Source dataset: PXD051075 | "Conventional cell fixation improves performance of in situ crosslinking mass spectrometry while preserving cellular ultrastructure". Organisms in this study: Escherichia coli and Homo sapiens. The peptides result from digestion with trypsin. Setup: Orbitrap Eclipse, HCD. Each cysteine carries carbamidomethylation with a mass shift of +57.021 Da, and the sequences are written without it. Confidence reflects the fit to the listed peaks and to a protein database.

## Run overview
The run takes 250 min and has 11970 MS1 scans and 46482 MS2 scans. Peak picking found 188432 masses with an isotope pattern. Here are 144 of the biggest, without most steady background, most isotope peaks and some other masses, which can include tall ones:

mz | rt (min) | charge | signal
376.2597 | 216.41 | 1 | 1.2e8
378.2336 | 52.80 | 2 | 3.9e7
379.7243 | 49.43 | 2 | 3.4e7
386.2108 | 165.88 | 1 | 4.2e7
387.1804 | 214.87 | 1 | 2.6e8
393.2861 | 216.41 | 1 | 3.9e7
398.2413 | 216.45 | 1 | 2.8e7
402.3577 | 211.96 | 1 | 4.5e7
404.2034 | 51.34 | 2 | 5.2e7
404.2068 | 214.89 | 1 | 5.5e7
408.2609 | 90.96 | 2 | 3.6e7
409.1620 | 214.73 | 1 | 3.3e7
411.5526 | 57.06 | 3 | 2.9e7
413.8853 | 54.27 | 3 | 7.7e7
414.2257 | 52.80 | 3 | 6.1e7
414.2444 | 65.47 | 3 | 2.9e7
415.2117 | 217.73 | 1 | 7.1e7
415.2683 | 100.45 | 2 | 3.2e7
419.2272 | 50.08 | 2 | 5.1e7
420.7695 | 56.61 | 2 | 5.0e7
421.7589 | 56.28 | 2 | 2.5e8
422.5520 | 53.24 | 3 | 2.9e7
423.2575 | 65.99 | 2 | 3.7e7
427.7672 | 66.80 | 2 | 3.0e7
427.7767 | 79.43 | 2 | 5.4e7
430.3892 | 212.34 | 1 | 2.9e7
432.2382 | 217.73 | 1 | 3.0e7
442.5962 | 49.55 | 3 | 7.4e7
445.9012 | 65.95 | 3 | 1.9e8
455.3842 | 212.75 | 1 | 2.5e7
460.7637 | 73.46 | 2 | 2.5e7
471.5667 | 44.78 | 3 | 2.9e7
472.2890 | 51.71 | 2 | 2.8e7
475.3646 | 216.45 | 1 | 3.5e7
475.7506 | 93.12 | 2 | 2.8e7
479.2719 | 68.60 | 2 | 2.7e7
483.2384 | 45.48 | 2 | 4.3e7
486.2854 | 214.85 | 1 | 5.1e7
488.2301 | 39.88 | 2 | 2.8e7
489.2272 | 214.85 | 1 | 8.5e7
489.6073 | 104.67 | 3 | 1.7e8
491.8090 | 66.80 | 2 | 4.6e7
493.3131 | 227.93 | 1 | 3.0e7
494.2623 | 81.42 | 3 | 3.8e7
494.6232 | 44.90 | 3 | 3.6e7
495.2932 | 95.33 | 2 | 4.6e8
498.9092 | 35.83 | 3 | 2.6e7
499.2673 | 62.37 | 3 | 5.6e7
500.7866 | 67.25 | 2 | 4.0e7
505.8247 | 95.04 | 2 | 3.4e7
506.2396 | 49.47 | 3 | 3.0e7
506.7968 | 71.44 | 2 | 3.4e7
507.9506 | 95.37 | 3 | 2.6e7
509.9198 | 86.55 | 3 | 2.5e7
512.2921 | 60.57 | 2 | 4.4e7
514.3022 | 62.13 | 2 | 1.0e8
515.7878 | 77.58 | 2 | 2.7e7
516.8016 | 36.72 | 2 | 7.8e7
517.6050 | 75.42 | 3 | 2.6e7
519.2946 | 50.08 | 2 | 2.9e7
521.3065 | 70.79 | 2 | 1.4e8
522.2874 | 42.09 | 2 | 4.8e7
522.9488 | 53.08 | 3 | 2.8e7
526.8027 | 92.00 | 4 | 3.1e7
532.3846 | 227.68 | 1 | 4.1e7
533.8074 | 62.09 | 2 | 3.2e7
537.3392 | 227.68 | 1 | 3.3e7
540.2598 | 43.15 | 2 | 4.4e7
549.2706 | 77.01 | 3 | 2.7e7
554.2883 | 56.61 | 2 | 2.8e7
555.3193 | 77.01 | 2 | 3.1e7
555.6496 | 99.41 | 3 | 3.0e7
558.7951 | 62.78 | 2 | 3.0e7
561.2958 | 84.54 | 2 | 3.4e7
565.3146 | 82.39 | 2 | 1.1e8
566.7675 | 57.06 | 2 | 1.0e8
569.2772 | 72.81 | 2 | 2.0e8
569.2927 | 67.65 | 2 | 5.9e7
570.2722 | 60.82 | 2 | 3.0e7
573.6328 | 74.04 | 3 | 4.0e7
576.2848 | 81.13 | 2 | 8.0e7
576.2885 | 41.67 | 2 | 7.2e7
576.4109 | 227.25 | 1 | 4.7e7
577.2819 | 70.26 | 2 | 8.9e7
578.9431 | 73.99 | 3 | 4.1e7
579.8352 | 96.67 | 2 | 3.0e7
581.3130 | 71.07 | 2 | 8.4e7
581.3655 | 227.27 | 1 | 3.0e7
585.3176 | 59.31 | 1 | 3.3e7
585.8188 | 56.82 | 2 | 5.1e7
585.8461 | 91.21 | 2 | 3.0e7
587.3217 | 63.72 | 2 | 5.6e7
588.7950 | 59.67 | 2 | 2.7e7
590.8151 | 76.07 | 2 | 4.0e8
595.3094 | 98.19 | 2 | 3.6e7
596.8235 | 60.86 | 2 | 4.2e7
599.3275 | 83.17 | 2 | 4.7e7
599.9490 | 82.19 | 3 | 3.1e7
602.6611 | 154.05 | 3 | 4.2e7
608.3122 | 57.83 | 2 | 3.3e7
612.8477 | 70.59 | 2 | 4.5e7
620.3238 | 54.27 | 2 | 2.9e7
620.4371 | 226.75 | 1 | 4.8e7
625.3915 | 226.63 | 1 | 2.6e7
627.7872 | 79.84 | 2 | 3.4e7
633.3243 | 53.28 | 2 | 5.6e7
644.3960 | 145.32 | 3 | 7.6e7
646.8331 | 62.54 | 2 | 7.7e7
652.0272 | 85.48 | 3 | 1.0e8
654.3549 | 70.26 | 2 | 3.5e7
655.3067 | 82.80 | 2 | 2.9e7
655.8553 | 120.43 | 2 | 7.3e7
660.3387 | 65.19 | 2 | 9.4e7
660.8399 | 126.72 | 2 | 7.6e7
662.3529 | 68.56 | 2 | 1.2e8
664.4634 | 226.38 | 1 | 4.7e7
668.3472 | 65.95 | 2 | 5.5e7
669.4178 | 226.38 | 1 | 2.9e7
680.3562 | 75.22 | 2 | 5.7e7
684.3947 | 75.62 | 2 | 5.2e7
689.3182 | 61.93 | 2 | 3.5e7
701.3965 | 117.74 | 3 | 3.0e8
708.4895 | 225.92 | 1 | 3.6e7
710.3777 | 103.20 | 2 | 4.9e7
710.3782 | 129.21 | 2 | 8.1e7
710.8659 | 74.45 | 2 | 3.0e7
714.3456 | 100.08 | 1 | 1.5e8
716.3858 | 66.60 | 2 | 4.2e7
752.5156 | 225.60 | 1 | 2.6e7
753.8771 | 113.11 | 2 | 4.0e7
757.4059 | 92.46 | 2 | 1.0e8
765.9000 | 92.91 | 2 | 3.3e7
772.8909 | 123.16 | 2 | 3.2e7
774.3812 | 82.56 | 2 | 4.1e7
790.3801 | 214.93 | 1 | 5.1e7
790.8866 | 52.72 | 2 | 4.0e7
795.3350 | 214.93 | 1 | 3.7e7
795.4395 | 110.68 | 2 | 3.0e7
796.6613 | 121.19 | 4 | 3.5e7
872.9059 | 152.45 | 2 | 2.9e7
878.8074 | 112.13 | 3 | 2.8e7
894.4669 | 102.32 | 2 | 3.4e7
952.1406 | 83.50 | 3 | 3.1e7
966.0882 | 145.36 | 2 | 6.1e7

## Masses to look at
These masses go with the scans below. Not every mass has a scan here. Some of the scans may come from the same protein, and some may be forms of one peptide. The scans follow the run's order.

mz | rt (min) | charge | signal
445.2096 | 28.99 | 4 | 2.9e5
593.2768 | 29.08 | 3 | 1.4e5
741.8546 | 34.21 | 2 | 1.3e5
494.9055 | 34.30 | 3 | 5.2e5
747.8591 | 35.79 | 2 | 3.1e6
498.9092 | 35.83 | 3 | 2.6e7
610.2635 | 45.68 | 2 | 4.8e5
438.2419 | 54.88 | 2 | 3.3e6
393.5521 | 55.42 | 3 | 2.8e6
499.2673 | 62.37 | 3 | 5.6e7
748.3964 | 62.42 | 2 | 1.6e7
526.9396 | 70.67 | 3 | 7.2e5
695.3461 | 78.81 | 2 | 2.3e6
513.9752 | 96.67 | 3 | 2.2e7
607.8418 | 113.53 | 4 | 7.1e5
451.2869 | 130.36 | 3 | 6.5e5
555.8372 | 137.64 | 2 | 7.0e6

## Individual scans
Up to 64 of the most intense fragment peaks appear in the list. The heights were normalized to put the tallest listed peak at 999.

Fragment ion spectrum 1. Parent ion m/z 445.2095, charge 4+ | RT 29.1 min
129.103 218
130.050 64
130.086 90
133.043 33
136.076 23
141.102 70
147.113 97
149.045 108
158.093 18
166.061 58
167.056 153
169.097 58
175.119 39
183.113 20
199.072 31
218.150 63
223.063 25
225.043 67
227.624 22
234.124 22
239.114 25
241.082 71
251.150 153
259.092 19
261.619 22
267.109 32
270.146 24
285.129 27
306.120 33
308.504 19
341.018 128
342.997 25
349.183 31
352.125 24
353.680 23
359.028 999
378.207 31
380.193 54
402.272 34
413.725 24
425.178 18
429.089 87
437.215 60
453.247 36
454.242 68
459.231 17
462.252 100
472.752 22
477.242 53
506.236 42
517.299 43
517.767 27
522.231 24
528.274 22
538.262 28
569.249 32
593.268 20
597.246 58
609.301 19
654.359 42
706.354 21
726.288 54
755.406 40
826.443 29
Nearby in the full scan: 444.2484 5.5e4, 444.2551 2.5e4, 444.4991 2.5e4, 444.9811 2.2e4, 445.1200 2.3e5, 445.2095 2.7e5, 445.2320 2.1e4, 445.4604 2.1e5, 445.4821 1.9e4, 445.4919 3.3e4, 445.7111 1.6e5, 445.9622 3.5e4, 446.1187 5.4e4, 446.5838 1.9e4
Fragment annotation: 129.103 -> y1-H2O, 130.086 -> y1-NH3, 133.043 -> immonium C(cam), 147.113 -> y1, 218.150 -> y2, 251.150 -> b2, 270.146 -> internal PAT, 308.504 -> y9 3+, 378.207 -> y7 2+, 380.193 -> b3, 402.272 -> y4, 413.725 -> y8 2+, 425.178 -> internal ATHN[Deamidated], 437.215 -> b4, 453.247 -> y9-H2O 2+, 462.252 -> y9 2+, 517.299 -> y5, 517.767 -> y10-H2O 2+, 522.231 -> internal PATHN[Deamidated], 569.249 -> a5, 593.268 -> internal PATHN[Deamidated]A, 597.246 -> b5, 654.359 -> y6, 726.288 -> b6, 755.406 -> y7, 826.443 -> y8
Top hit: IHEGCEEPATHN[Deamidated]ALAK
Confidence: firm
Alternatives: none

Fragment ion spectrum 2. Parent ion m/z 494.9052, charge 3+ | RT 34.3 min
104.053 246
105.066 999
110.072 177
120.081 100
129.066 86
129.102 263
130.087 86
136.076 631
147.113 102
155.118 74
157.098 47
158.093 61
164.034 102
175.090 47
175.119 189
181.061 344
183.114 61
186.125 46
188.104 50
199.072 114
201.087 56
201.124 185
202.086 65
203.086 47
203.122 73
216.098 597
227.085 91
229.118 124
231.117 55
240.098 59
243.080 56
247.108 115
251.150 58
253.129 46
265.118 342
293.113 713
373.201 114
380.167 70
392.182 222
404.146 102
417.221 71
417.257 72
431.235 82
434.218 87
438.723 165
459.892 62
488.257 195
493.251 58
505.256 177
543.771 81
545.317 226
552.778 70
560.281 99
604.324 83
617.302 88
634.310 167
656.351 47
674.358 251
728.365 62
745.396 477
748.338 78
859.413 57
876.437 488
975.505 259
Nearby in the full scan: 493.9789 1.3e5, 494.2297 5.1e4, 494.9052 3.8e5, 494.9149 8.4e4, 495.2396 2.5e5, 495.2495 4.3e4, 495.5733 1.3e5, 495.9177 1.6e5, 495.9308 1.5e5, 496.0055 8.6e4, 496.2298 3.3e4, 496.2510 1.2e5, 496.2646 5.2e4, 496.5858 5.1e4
Fragment annotation: 104.053 -> immonium M, 129.102 -> y1-H2O, 130.087 -> y1-NH3, 136.076 -> immonium Y, 147.113 -> y1, 175.090 -> internal MA-CO, 188.104 -> a2, 199.072 -> b2-NH3, 201.087 -> internal AE, 201.124 -> internal EV-CO, 203.086 -> internal MA, 203.122 -> internal VM-CO, 216.098 -> b2, 229.118 -> internal EV, 231.117 -> internal VM, 265.118 -> internal YE-CO, 293.113 -> internal YE, 373.201 -> y6 2+, 392.182 -> internal YEV, 417.257 -> y3, 438.723 -> y7 2+, 488.257 -> y8 2+, 543.771 -> y9-H2O 2+, 545.317 -> y4, 552.778 -> y9 2+, 634.310 -> y10 2+, 656.351 -> y5-H2O, 674.358 -> y5, 728.365 -> y6-NH3, 745.396 -> y6, 859.413 -> y7-NH3, 876.437 -> y7, 975.505 -> y8
Top hit: SQYEVMAEQNRK
Confidence: firm
Alternatives: none

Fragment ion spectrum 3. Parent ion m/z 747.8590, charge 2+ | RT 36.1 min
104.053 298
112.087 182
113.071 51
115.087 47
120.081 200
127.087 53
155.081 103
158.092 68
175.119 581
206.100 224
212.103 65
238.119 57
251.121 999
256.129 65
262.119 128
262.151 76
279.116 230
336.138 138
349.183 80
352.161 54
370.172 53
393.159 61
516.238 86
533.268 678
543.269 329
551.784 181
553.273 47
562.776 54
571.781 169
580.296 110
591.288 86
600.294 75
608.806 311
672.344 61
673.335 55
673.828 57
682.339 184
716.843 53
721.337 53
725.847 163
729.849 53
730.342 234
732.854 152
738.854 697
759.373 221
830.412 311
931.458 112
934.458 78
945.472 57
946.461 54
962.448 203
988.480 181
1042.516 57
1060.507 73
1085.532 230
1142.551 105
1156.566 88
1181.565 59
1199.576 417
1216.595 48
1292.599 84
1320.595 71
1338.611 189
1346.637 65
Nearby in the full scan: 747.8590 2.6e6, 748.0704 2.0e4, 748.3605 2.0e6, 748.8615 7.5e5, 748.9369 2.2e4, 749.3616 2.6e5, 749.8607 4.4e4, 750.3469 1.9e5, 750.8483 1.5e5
Fragment annotation: 104.053 -> immonium M, 112.087 -> immonium R-NH3, 120.081 -> immonium F, 127.087 -> internal GP-CO, 155.081 -> internal GP, 158.092 -> y1-NH3, 175.119 -> y1, 212.103 -> internal GGP, 238.119 -> internal PGT-H2O, 251.121 -> a2, 256.129 -> internal PGT, 262.119 -> internal FGG, 262.151 -> y2, 279.116 -> b2, 336.138 -> b3, 349.183 -> y3, 393.159 -> b4, 516.238 -> y5-NH3, 533.268 -> y5, 543.269 -> y11-NH3 2+, 551.784 -> y11 2+, 571.781 -> y12-NH3 2+, 580.296 -> y12 2+, 600.294 -> y13-NH3 2+, 608.806 -> y13 2+, 672.344 -> y6-NH3, 673.335 -> y14-H2O 2+, 673.828 -> y14-NH3 2+, 682.339 -> y14 2+, 738.854 -> precursor-H2O 2+, 759.373 -> y7-NH3, 830.412 -> y8-NH3, 931.458 -> y9-NH3, 934.458 -> a10, 962.448 -> b10, 988.480 -> y10-NH3, 1085.532 -> y11-NH3, 1142.551 -> y12-NH3, 1199.576 -> y13-NH3, 1216.595 -> y13, 1292.599 -> a14, 1320.595 -> b14, 1346.637 -> y14-NH3
Top hit: MFGGPGTASRPSSSR
Confidence: firm
Alternatives: none

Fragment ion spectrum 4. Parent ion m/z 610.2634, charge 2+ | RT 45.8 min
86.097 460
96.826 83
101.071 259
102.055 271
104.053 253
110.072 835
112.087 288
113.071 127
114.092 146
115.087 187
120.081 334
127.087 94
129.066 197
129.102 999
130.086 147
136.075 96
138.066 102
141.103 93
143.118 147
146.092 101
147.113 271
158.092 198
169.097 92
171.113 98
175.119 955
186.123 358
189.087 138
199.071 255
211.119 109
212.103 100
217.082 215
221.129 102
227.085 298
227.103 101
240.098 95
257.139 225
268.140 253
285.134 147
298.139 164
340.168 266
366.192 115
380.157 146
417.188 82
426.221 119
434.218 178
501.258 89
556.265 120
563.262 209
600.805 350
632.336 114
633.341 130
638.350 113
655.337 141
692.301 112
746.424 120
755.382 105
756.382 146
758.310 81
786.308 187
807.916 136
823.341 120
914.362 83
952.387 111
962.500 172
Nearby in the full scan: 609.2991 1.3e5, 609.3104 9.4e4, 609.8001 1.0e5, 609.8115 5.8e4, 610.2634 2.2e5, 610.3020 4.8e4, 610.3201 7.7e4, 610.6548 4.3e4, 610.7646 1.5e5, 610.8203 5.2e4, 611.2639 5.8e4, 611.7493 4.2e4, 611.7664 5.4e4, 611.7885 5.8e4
Fragment annotation: 101.071 -> immonium Q, 102.055 -> immonium E, 104.053 -> immonium M, 112.087 -> immonium R-NH3, 158.092 -> y1-NH3, 175.119 -> y1, 268.140 -> b2, 380.157 -> b3-NH3, 417.188 -> y3-NH3, 434.218 -> y3, 563.262 -> y4, 692.301 -> y5, 758.310 -> a6, 786.308 -> b6, 823.341 -> y6, 914.362 -> b7, 952.387 -> y7
Top hit: [Gln->pyro-Glu]-QREMEEQMR
Confidence: firm
Alternatives: none

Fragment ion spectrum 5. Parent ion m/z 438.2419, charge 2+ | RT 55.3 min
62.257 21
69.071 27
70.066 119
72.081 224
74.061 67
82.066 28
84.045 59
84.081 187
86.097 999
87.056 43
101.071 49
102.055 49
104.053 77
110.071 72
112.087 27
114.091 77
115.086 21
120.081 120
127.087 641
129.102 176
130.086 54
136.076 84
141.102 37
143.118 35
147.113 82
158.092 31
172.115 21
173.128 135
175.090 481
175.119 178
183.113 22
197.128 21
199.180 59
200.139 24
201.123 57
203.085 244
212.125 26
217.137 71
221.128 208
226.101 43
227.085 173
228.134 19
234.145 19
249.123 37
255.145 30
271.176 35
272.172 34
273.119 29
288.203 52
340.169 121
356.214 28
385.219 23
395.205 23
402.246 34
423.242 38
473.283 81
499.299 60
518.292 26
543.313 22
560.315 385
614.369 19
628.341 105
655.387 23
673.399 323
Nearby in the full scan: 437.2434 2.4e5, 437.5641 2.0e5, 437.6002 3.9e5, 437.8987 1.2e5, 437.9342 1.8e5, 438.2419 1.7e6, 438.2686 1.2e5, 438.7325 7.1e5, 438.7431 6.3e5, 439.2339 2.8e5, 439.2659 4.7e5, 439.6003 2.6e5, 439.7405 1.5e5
Fragment annotation: 86.097 -> immonium L/I, 87.056 -> immonium N, 104.053 -> immonium M, 112.087 -> immonium R-NH3, 158.092 -> y1-NH3, 173.128 -> internal LS-CO, 175.090 -> a2, 175.119 -> y1, 183.113 -> internal LS-H2O, 200.139 -> internal NI-CO, 201.123 -> internal LS, 203.085 -> b2, 228.134 -> internal NI, 271.176 -> y2-NH3, 273.119 -> internal SAN, 288.203 -> y2, 385.219 -> y3-NH3, 402.246 -> y3, 473.283 -> y4, 560.315 -> y5, 655.387 -> y6-H2O, 673.399 -> y6
Top hit: AMLSANIR
Confidence: firm
Alternatives: none

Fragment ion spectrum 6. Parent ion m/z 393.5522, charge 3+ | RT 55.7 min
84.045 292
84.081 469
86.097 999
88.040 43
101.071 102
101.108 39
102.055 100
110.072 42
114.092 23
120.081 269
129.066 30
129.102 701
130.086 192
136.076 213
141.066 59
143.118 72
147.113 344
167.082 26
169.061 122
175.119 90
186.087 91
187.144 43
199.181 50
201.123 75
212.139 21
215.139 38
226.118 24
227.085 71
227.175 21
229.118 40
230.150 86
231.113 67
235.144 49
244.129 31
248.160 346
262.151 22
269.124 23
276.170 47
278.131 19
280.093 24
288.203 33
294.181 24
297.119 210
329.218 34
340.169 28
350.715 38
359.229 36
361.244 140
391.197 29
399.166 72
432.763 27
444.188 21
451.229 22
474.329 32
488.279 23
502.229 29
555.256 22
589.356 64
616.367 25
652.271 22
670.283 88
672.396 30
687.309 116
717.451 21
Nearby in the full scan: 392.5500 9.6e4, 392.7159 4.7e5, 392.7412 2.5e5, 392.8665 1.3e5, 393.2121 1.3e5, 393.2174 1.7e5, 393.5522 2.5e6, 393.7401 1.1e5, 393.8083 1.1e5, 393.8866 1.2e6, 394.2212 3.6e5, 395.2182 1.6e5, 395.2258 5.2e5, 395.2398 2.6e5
Fragment annotation: 84.045 -> immonium E-H2O, 84.081 -> immonium K-NH3, 86.097 -> immonium L/I, 88.040 -> immonium D, 101.071 -> immonium Q, 101.108 -> immonium K, 102.055 -> a1, 120.081 -> immonium F, 129.102 -> y1-H2O, 130.086 -> y1-NH3, 147.113 -> y1, 169.061 -> b2-H2O, 186.087 -> internal GQ, 187.144 -> internal IT-CO, 199.181 -> internal II-CO, 201.123 -> internal DI-CO, 215.139 -> internal IT, 227.175 -> internal II, 229.118 -> internal DI, 230.150 -> y2-H2O, 244.129 -> internal KD, 248.160 -> y2, 276.170 -> internal FK, 297.119 -> b3-H2O, 350.715 -> y6-NH3 2+, 359.229 -> y6 2+, 361.244 -> y3, 391.197 -> internal FKD, 432.763 -> y7 2+, 444.188 -> b4-H2O, 474.329 -> y4, 488.279 -> y8-NH3 2+, 589.356 -> y5, 687.309 -> b6-H2O, 717.451 -> y6
Top hit: EGQFKDIITK
Confidence: firm
Alternatives: none

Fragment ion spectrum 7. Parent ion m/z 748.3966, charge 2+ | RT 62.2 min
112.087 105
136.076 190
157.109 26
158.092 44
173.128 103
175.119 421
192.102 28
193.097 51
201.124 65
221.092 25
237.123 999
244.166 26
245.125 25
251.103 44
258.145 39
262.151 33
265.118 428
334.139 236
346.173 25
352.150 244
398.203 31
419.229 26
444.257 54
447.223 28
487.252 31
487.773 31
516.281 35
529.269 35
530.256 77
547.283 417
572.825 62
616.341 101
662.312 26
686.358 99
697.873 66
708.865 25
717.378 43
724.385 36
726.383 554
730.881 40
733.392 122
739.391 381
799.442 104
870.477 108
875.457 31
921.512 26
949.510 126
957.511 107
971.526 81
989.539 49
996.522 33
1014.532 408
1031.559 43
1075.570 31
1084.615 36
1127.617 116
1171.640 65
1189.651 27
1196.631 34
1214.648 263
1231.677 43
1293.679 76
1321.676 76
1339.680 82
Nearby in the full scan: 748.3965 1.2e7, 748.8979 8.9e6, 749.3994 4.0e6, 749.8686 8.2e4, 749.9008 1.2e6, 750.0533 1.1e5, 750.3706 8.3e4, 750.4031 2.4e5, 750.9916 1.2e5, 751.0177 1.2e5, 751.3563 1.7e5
Fragment annotation: 112.087 -> immonium R-NH3, 136.076 -> immonium Y, 157.109 -> y1-H2O, 158.092 -> y1-NH3, 173.128 -> internal SL-CO, 175.119 -> y1, 201.124 -> internal SL, 237.123 -> a2, 245.125 -> y2-NH3, 251.103 -> internal YS, 258.145 -> internal SLG, 262.151 -> y2, 265.118 -> b2, 334.139 -> b3-H2O, 346.173 -> y3-NH3, 352.150 -> b3, 444.257 -> y8 2+, 447.223 -> b4-H2O, 487.773 -> y9 2+, 516.281 -> y10 2+, 529.269 -> y5-H2O, 530.256 -> y5-NH3, 547.283 -> y5, 572.825 -> y11 2+, 616.341 -> y12 2+, 662.312 -> b7-H2O, 686.358 -> y6-NH3, 697.873 -> y13 2+, 739.391 -> precursor-H2O 2+, 799.442 -> y7-NH3, 870.477 -> y8-NH3, 921.512 -> a9, 949.510 -> b9, 957.511 -> y9-NH3, 1014.532 -> y10-NH3, 1031.559 -> y10, 1127.617 -> y11-NH3, 1214.648 -> y12-NH3, 1231.677 -> y12, 1293.679 -> a13, 1321.676 -> b13
Top hit: TYSLGSALRPSTSR
Confidence: firm
Alternatives: none

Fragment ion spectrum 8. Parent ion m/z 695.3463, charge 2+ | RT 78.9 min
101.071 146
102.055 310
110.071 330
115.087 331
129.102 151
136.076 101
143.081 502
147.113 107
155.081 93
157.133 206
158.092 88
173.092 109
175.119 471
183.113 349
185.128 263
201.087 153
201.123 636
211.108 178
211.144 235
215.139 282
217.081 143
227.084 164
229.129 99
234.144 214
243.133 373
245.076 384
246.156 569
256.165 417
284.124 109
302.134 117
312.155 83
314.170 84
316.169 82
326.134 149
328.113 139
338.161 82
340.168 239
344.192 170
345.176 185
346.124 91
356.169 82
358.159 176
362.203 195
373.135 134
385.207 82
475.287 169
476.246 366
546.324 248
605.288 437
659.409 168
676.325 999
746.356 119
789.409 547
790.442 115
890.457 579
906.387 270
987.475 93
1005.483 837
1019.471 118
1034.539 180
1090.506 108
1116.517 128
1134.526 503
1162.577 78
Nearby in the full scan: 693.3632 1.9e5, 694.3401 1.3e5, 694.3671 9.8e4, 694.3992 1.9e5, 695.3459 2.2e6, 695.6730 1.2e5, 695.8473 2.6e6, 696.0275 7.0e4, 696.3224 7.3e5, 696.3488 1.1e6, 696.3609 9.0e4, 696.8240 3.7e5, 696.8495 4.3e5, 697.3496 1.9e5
Fragment annotation: 102.055 -> immonium E, 115.087 -> a2, 143.081 -> b2, 157.133 -> internal AL-CO, 158.092 -> y1-NH3, 173.092 -> internal AE-CO, 175.119 -> y1, 185.128 -> internal AL, 201.087 -> internal AE, 215.139 -> internal TL, 217.081 -> internal DT, 229.129 -> y2-NH3, 243.133 -> internal LE, 245.076 -> internal ED, 246.156 -> y2, 256.165 -> b3, 284.124 -> internal AET-H2O, 302.134 -> internal AET, 314.170 -> internal ALE, 328.113 -> internal EDT-H2O, 346.124 -> internal EDT, 358.159 -> internal LED, 385.207 -> b4, 476.246 -> y4, 605.288 -> y5, 676.325 -> y6, 789.409 -> y7, 890.457 -> y8, 987.475 -> y9-H2O, 1005.483 -> y9, 1116.517 -> y10-H2O, 1134.526 -> y10
Top hit: AALEDTLAETEAR
Confidence: firm
Alternatives: none

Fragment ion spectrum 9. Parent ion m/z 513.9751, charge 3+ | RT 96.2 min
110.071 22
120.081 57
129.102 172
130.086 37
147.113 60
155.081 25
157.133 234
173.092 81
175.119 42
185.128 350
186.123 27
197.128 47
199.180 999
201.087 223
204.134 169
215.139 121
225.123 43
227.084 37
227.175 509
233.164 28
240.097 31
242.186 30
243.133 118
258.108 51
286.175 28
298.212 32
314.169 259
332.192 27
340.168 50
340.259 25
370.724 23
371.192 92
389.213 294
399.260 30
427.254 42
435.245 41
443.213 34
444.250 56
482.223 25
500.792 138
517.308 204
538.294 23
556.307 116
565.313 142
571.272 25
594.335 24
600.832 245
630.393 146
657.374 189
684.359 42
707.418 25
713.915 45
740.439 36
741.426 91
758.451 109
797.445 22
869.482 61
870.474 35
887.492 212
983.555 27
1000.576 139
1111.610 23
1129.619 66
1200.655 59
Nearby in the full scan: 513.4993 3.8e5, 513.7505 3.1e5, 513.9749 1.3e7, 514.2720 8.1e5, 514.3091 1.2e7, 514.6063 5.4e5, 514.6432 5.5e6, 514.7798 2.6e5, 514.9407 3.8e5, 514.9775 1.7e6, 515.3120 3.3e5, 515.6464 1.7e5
Fragment annotation: 129.102 -> y1-H2O, 130.086 -> y1-NH3, 147.113 -> y1, 157.133 -> internal LA-CO, 173.092 -> internal AE-CO, 185.128 -> internal LA, 186.123 -> y2-H2O, 199.180 -> a2, 201.087 -> internal AE, 204.134 -> y2, 215.139 -> internal EL-CO, 225.123 -> internal EL-H2O, 227.175 -> b2, 240.097 -> internal EQ-H2O, 242.186 -> internal LK, 243.133 -> internal EL, 258.108 -> internal EQ, 298.212 -> internal LLA, 314.169 -> internal LAE, 332.192 -> y3, 340.259 -> b3, 371.192 -> internal LEQ, 389.213 -> y4, 427.254 -> internal LLAE, 435.245 -> y8-H2O 2+, 443.213 -> internal AELE, 444.250 -> y8 2+, 500.792 -> y9 2+, 517.308 -> y5, 556.307 -> y10-H2O 2+, 565.313 -> y10 2+, 600.832 -> y11 2+, 630.393 -> y6, 657.374 -> y12 2+, 713.915 -> y13 2+, 741.426 -> y7-NH3, 758.451 -> y7, 869.482 -> y8-H2O, 870.474 -> y8-NH3, 887.492 -> y8, 983.555 -> y9-NH3, 1000.576 -> y9, 1111.610 -> y10-H2O, 1129.619 -> y10, 1200.655 -> y11
Top hit: ILLAELEQLKGQGK
Confidence: firm
Alternatives: none

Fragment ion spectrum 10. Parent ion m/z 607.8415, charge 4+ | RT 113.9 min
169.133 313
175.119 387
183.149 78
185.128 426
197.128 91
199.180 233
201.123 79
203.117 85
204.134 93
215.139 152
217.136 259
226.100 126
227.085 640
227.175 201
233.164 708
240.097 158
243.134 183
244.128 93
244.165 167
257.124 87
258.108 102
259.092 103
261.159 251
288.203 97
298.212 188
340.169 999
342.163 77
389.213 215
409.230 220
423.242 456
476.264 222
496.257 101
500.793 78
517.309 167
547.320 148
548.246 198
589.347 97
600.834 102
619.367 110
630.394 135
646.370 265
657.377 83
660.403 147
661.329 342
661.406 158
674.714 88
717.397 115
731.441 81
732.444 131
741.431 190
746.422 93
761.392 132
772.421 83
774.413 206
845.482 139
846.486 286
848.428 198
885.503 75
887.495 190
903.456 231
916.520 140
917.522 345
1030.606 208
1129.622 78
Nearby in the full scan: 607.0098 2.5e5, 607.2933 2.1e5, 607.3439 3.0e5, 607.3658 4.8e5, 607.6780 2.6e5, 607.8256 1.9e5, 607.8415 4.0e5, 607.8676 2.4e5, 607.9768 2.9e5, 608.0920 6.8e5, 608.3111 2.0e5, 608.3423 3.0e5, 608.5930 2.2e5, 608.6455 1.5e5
Relative to scan 9, the neutral mass is about 888.43 Da heavier. Recurring here: scan 9's y4, y5, y6, y8, y9 2+, y10, y11 2+ and y12 2+.
Fragment annotation: 204.134 -> y2, 233.164 -> a2, 261.159 -> b2, 389.213 -> y4, 500.793 -> y9 2+, 517.309 -> y5, 600.834 -> y11 2+, 630.394 -> y6, 657.377 -> y12 2+, 741.431 -> y7-NH3, 887.495 -> y8, 1129.622 -> y10
Top hit: FLEQQN[Deamidated]KILLAELEQLKGQGK
Confidence: good
Alternatives: FLEQQ[Deamidated]NKILLAELEQLKGQGK [speculative]; FLEQ[Deamidated]QNKILLAELEQLKGQGK [speculative]
Too few site-determining ions to place the modification firmly.

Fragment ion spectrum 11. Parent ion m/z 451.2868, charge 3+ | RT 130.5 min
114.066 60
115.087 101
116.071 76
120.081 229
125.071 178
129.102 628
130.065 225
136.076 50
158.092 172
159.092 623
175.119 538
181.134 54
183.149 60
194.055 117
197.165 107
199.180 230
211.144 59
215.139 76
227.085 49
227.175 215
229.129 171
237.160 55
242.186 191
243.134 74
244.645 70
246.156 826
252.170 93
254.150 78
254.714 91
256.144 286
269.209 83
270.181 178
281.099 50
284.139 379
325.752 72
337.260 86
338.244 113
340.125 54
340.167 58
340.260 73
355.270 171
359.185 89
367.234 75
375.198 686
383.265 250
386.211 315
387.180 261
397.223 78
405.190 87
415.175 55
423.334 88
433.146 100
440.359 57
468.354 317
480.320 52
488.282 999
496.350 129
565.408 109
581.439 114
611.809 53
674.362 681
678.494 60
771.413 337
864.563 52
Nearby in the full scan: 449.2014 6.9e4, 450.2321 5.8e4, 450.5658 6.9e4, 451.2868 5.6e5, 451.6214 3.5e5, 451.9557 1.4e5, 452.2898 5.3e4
Fragment annotation: 158.092 -> y1-NH3, 159.092 -> immonium W, 175.119 -> y1, 183.149 -> internal LP-CO, 199.180 -> internal LL-CO, 211.144 -> internal LP, 215.139 -> internal LE-CO, 227.175 -> internal LL, 229.129 -> y2-NH3, 242.186 -> b2, 243.134 -> internal LE, 244.645 -> y4 2+, 246.156 -> y2, 256.144 -> internal PW-CO, 284.139 -> internal PW, 337.260 -> b3-H2O, 338.244 -> b3-NH3, 340.260 -> internal LLL, 355.270 -> b3, 375.198 -> y3, 386.211 -> y6 2+, 397.223 -> internal LPW, 440.359 -> a4, 468.354 -> b4, 480.320 -> b8-H2O 2+, 488.282 -> y4, 581.439 -> b5, 674.362 -> y5, 678.494 -> b6, 771.413 -> y6, 864.563 -> b7
Top hit: LKLLLPWLEAR
Confidence: firm
Alternatives: none

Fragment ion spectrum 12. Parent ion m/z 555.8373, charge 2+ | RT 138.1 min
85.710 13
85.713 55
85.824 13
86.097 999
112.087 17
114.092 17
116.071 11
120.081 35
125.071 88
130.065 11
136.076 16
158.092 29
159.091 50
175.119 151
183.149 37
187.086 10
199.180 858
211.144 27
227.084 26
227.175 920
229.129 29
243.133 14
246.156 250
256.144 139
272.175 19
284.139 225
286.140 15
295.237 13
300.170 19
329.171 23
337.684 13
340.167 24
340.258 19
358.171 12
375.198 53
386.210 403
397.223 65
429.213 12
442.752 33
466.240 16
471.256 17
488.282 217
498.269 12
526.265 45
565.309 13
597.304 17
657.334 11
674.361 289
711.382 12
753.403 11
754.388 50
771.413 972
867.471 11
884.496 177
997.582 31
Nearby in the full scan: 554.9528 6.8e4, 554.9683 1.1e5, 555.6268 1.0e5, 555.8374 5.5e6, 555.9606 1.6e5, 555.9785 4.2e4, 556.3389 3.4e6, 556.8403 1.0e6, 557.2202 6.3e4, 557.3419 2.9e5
Compared with scan 11, this peptide measures about 241.18 Da lighter. The peaks in common include that scan's y1, y2, y3, y4, y5, y6 and y6 2+. Shifted by that mass: that scan's b4 to 227.175 (b2 here), b5 to 340.258 (b3 here).
Fragment annotation: 86.097 -> immonium L/I, 112.087 -> immonium R-NH3, 158.092 -> y1-NH3, 159.091 -> immonium W, 175.119 -> y1, 183.149 -> internal LP-CO, 199.180 -> a2, 211.144 -> internal LP, 227.175 -> b2, 229.129 -> y2-NH3, 243.133 -> internal LE, 246.156 -> y2, 256.144 -> internal PW-CO, 272.175 -> internal WL-CO, 284.139 -> internal PW, 300.170 -> internal WL, 329.171 -> y5-NH3 2+, 337.684 -> y5 2+, 340.258 -> b3, 358.171 -> y3-NH3, 375.198 -> y3, 386.210 -> y6 2+, 397.223 -> internal LPW, 429.213 -> internal WLE, 442.752 -> y7 2+, 471.256 -> y4-NH3, 488.282 -> y4, 526.265 -> internal PWLE, 597.304 -> internal PWLEA, 657.334 -> y5-NH3, 674.361 -> y5, 753.403 -> y6-H2O, 754.388 -> y6-NH3, 771.413 -> y6, 867.471 -> y7-NH3, 884.496 -> y7, 997.582 -> y8
Top hit: LLLPWLEAR
Confidence: firm
Alternatives: none

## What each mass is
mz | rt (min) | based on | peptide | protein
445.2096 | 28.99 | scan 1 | IHEGCEEPATHN[Deamidated]ALAK | CLTC
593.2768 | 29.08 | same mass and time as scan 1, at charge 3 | IHEGCEEPATHN[Deamidated]ALAK | CLTC
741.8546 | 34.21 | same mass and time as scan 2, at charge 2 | SQYEVMAEQNRK | KRT19 (or a close relative)
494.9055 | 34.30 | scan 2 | SQYEVMAEQNRK | KRT19 (or a close relative)
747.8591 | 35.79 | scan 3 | MFGGPGTASRPSSSR | VIM
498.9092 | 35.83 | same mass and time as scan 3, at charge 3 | MFGGPGTASRPSSSR | VIM
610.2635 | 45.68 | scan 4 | [Gln->pyro-Glu]-QREMEEQMR | SFPQ
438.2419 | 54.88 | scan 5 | AMLSANIR | CLTC (or a close relative)
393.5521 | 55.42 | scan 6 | EGQFKDIITK | CLTC (or a close relative)
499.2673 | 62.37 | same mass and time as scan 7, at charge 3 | TYSLGSALRPSTSR | VIM
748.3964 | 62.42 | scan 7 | TYSLGSALRPSTSR | VIM
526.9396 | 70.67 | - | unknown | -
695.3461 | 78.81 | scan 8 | AALEDTLAETEAR | KRT19 (or a close relative)
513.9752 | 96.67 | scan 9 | ILLAELEQLKGQGK | VIM
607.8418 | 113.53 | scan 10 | FLEQQN[Deamidated]KILLAELEQLKGQGK (site uncertain) | VIM
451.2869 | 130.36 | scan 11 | LKLLLPWLEAR | CLTC
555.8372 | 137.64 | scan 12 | LLLPWLEAR | CLTC

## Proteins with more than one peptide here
- Scans 1, 5, 6, 11 and 12: 5 peptides of Clathrin heavy chain 1 (CLTC, Q00610). These scans cover residues 669-676, 855-881 and 1388-1397 of its 1675 residues. 2 of the peptides could also come from a close relative.
- Scans 2 and 8: 2 peptides of Keratin, type I cytoskeletal 19 (KRT19, P08727). These scans cover residues 254-265 and 318-330 of its 400 residues.
- Scans 3, 7, 9 and 10: 4 peptides of Vimentin (VIM, P08670). These scans cover residues 14-28, 37-50 and 123-143 of its 466 residues.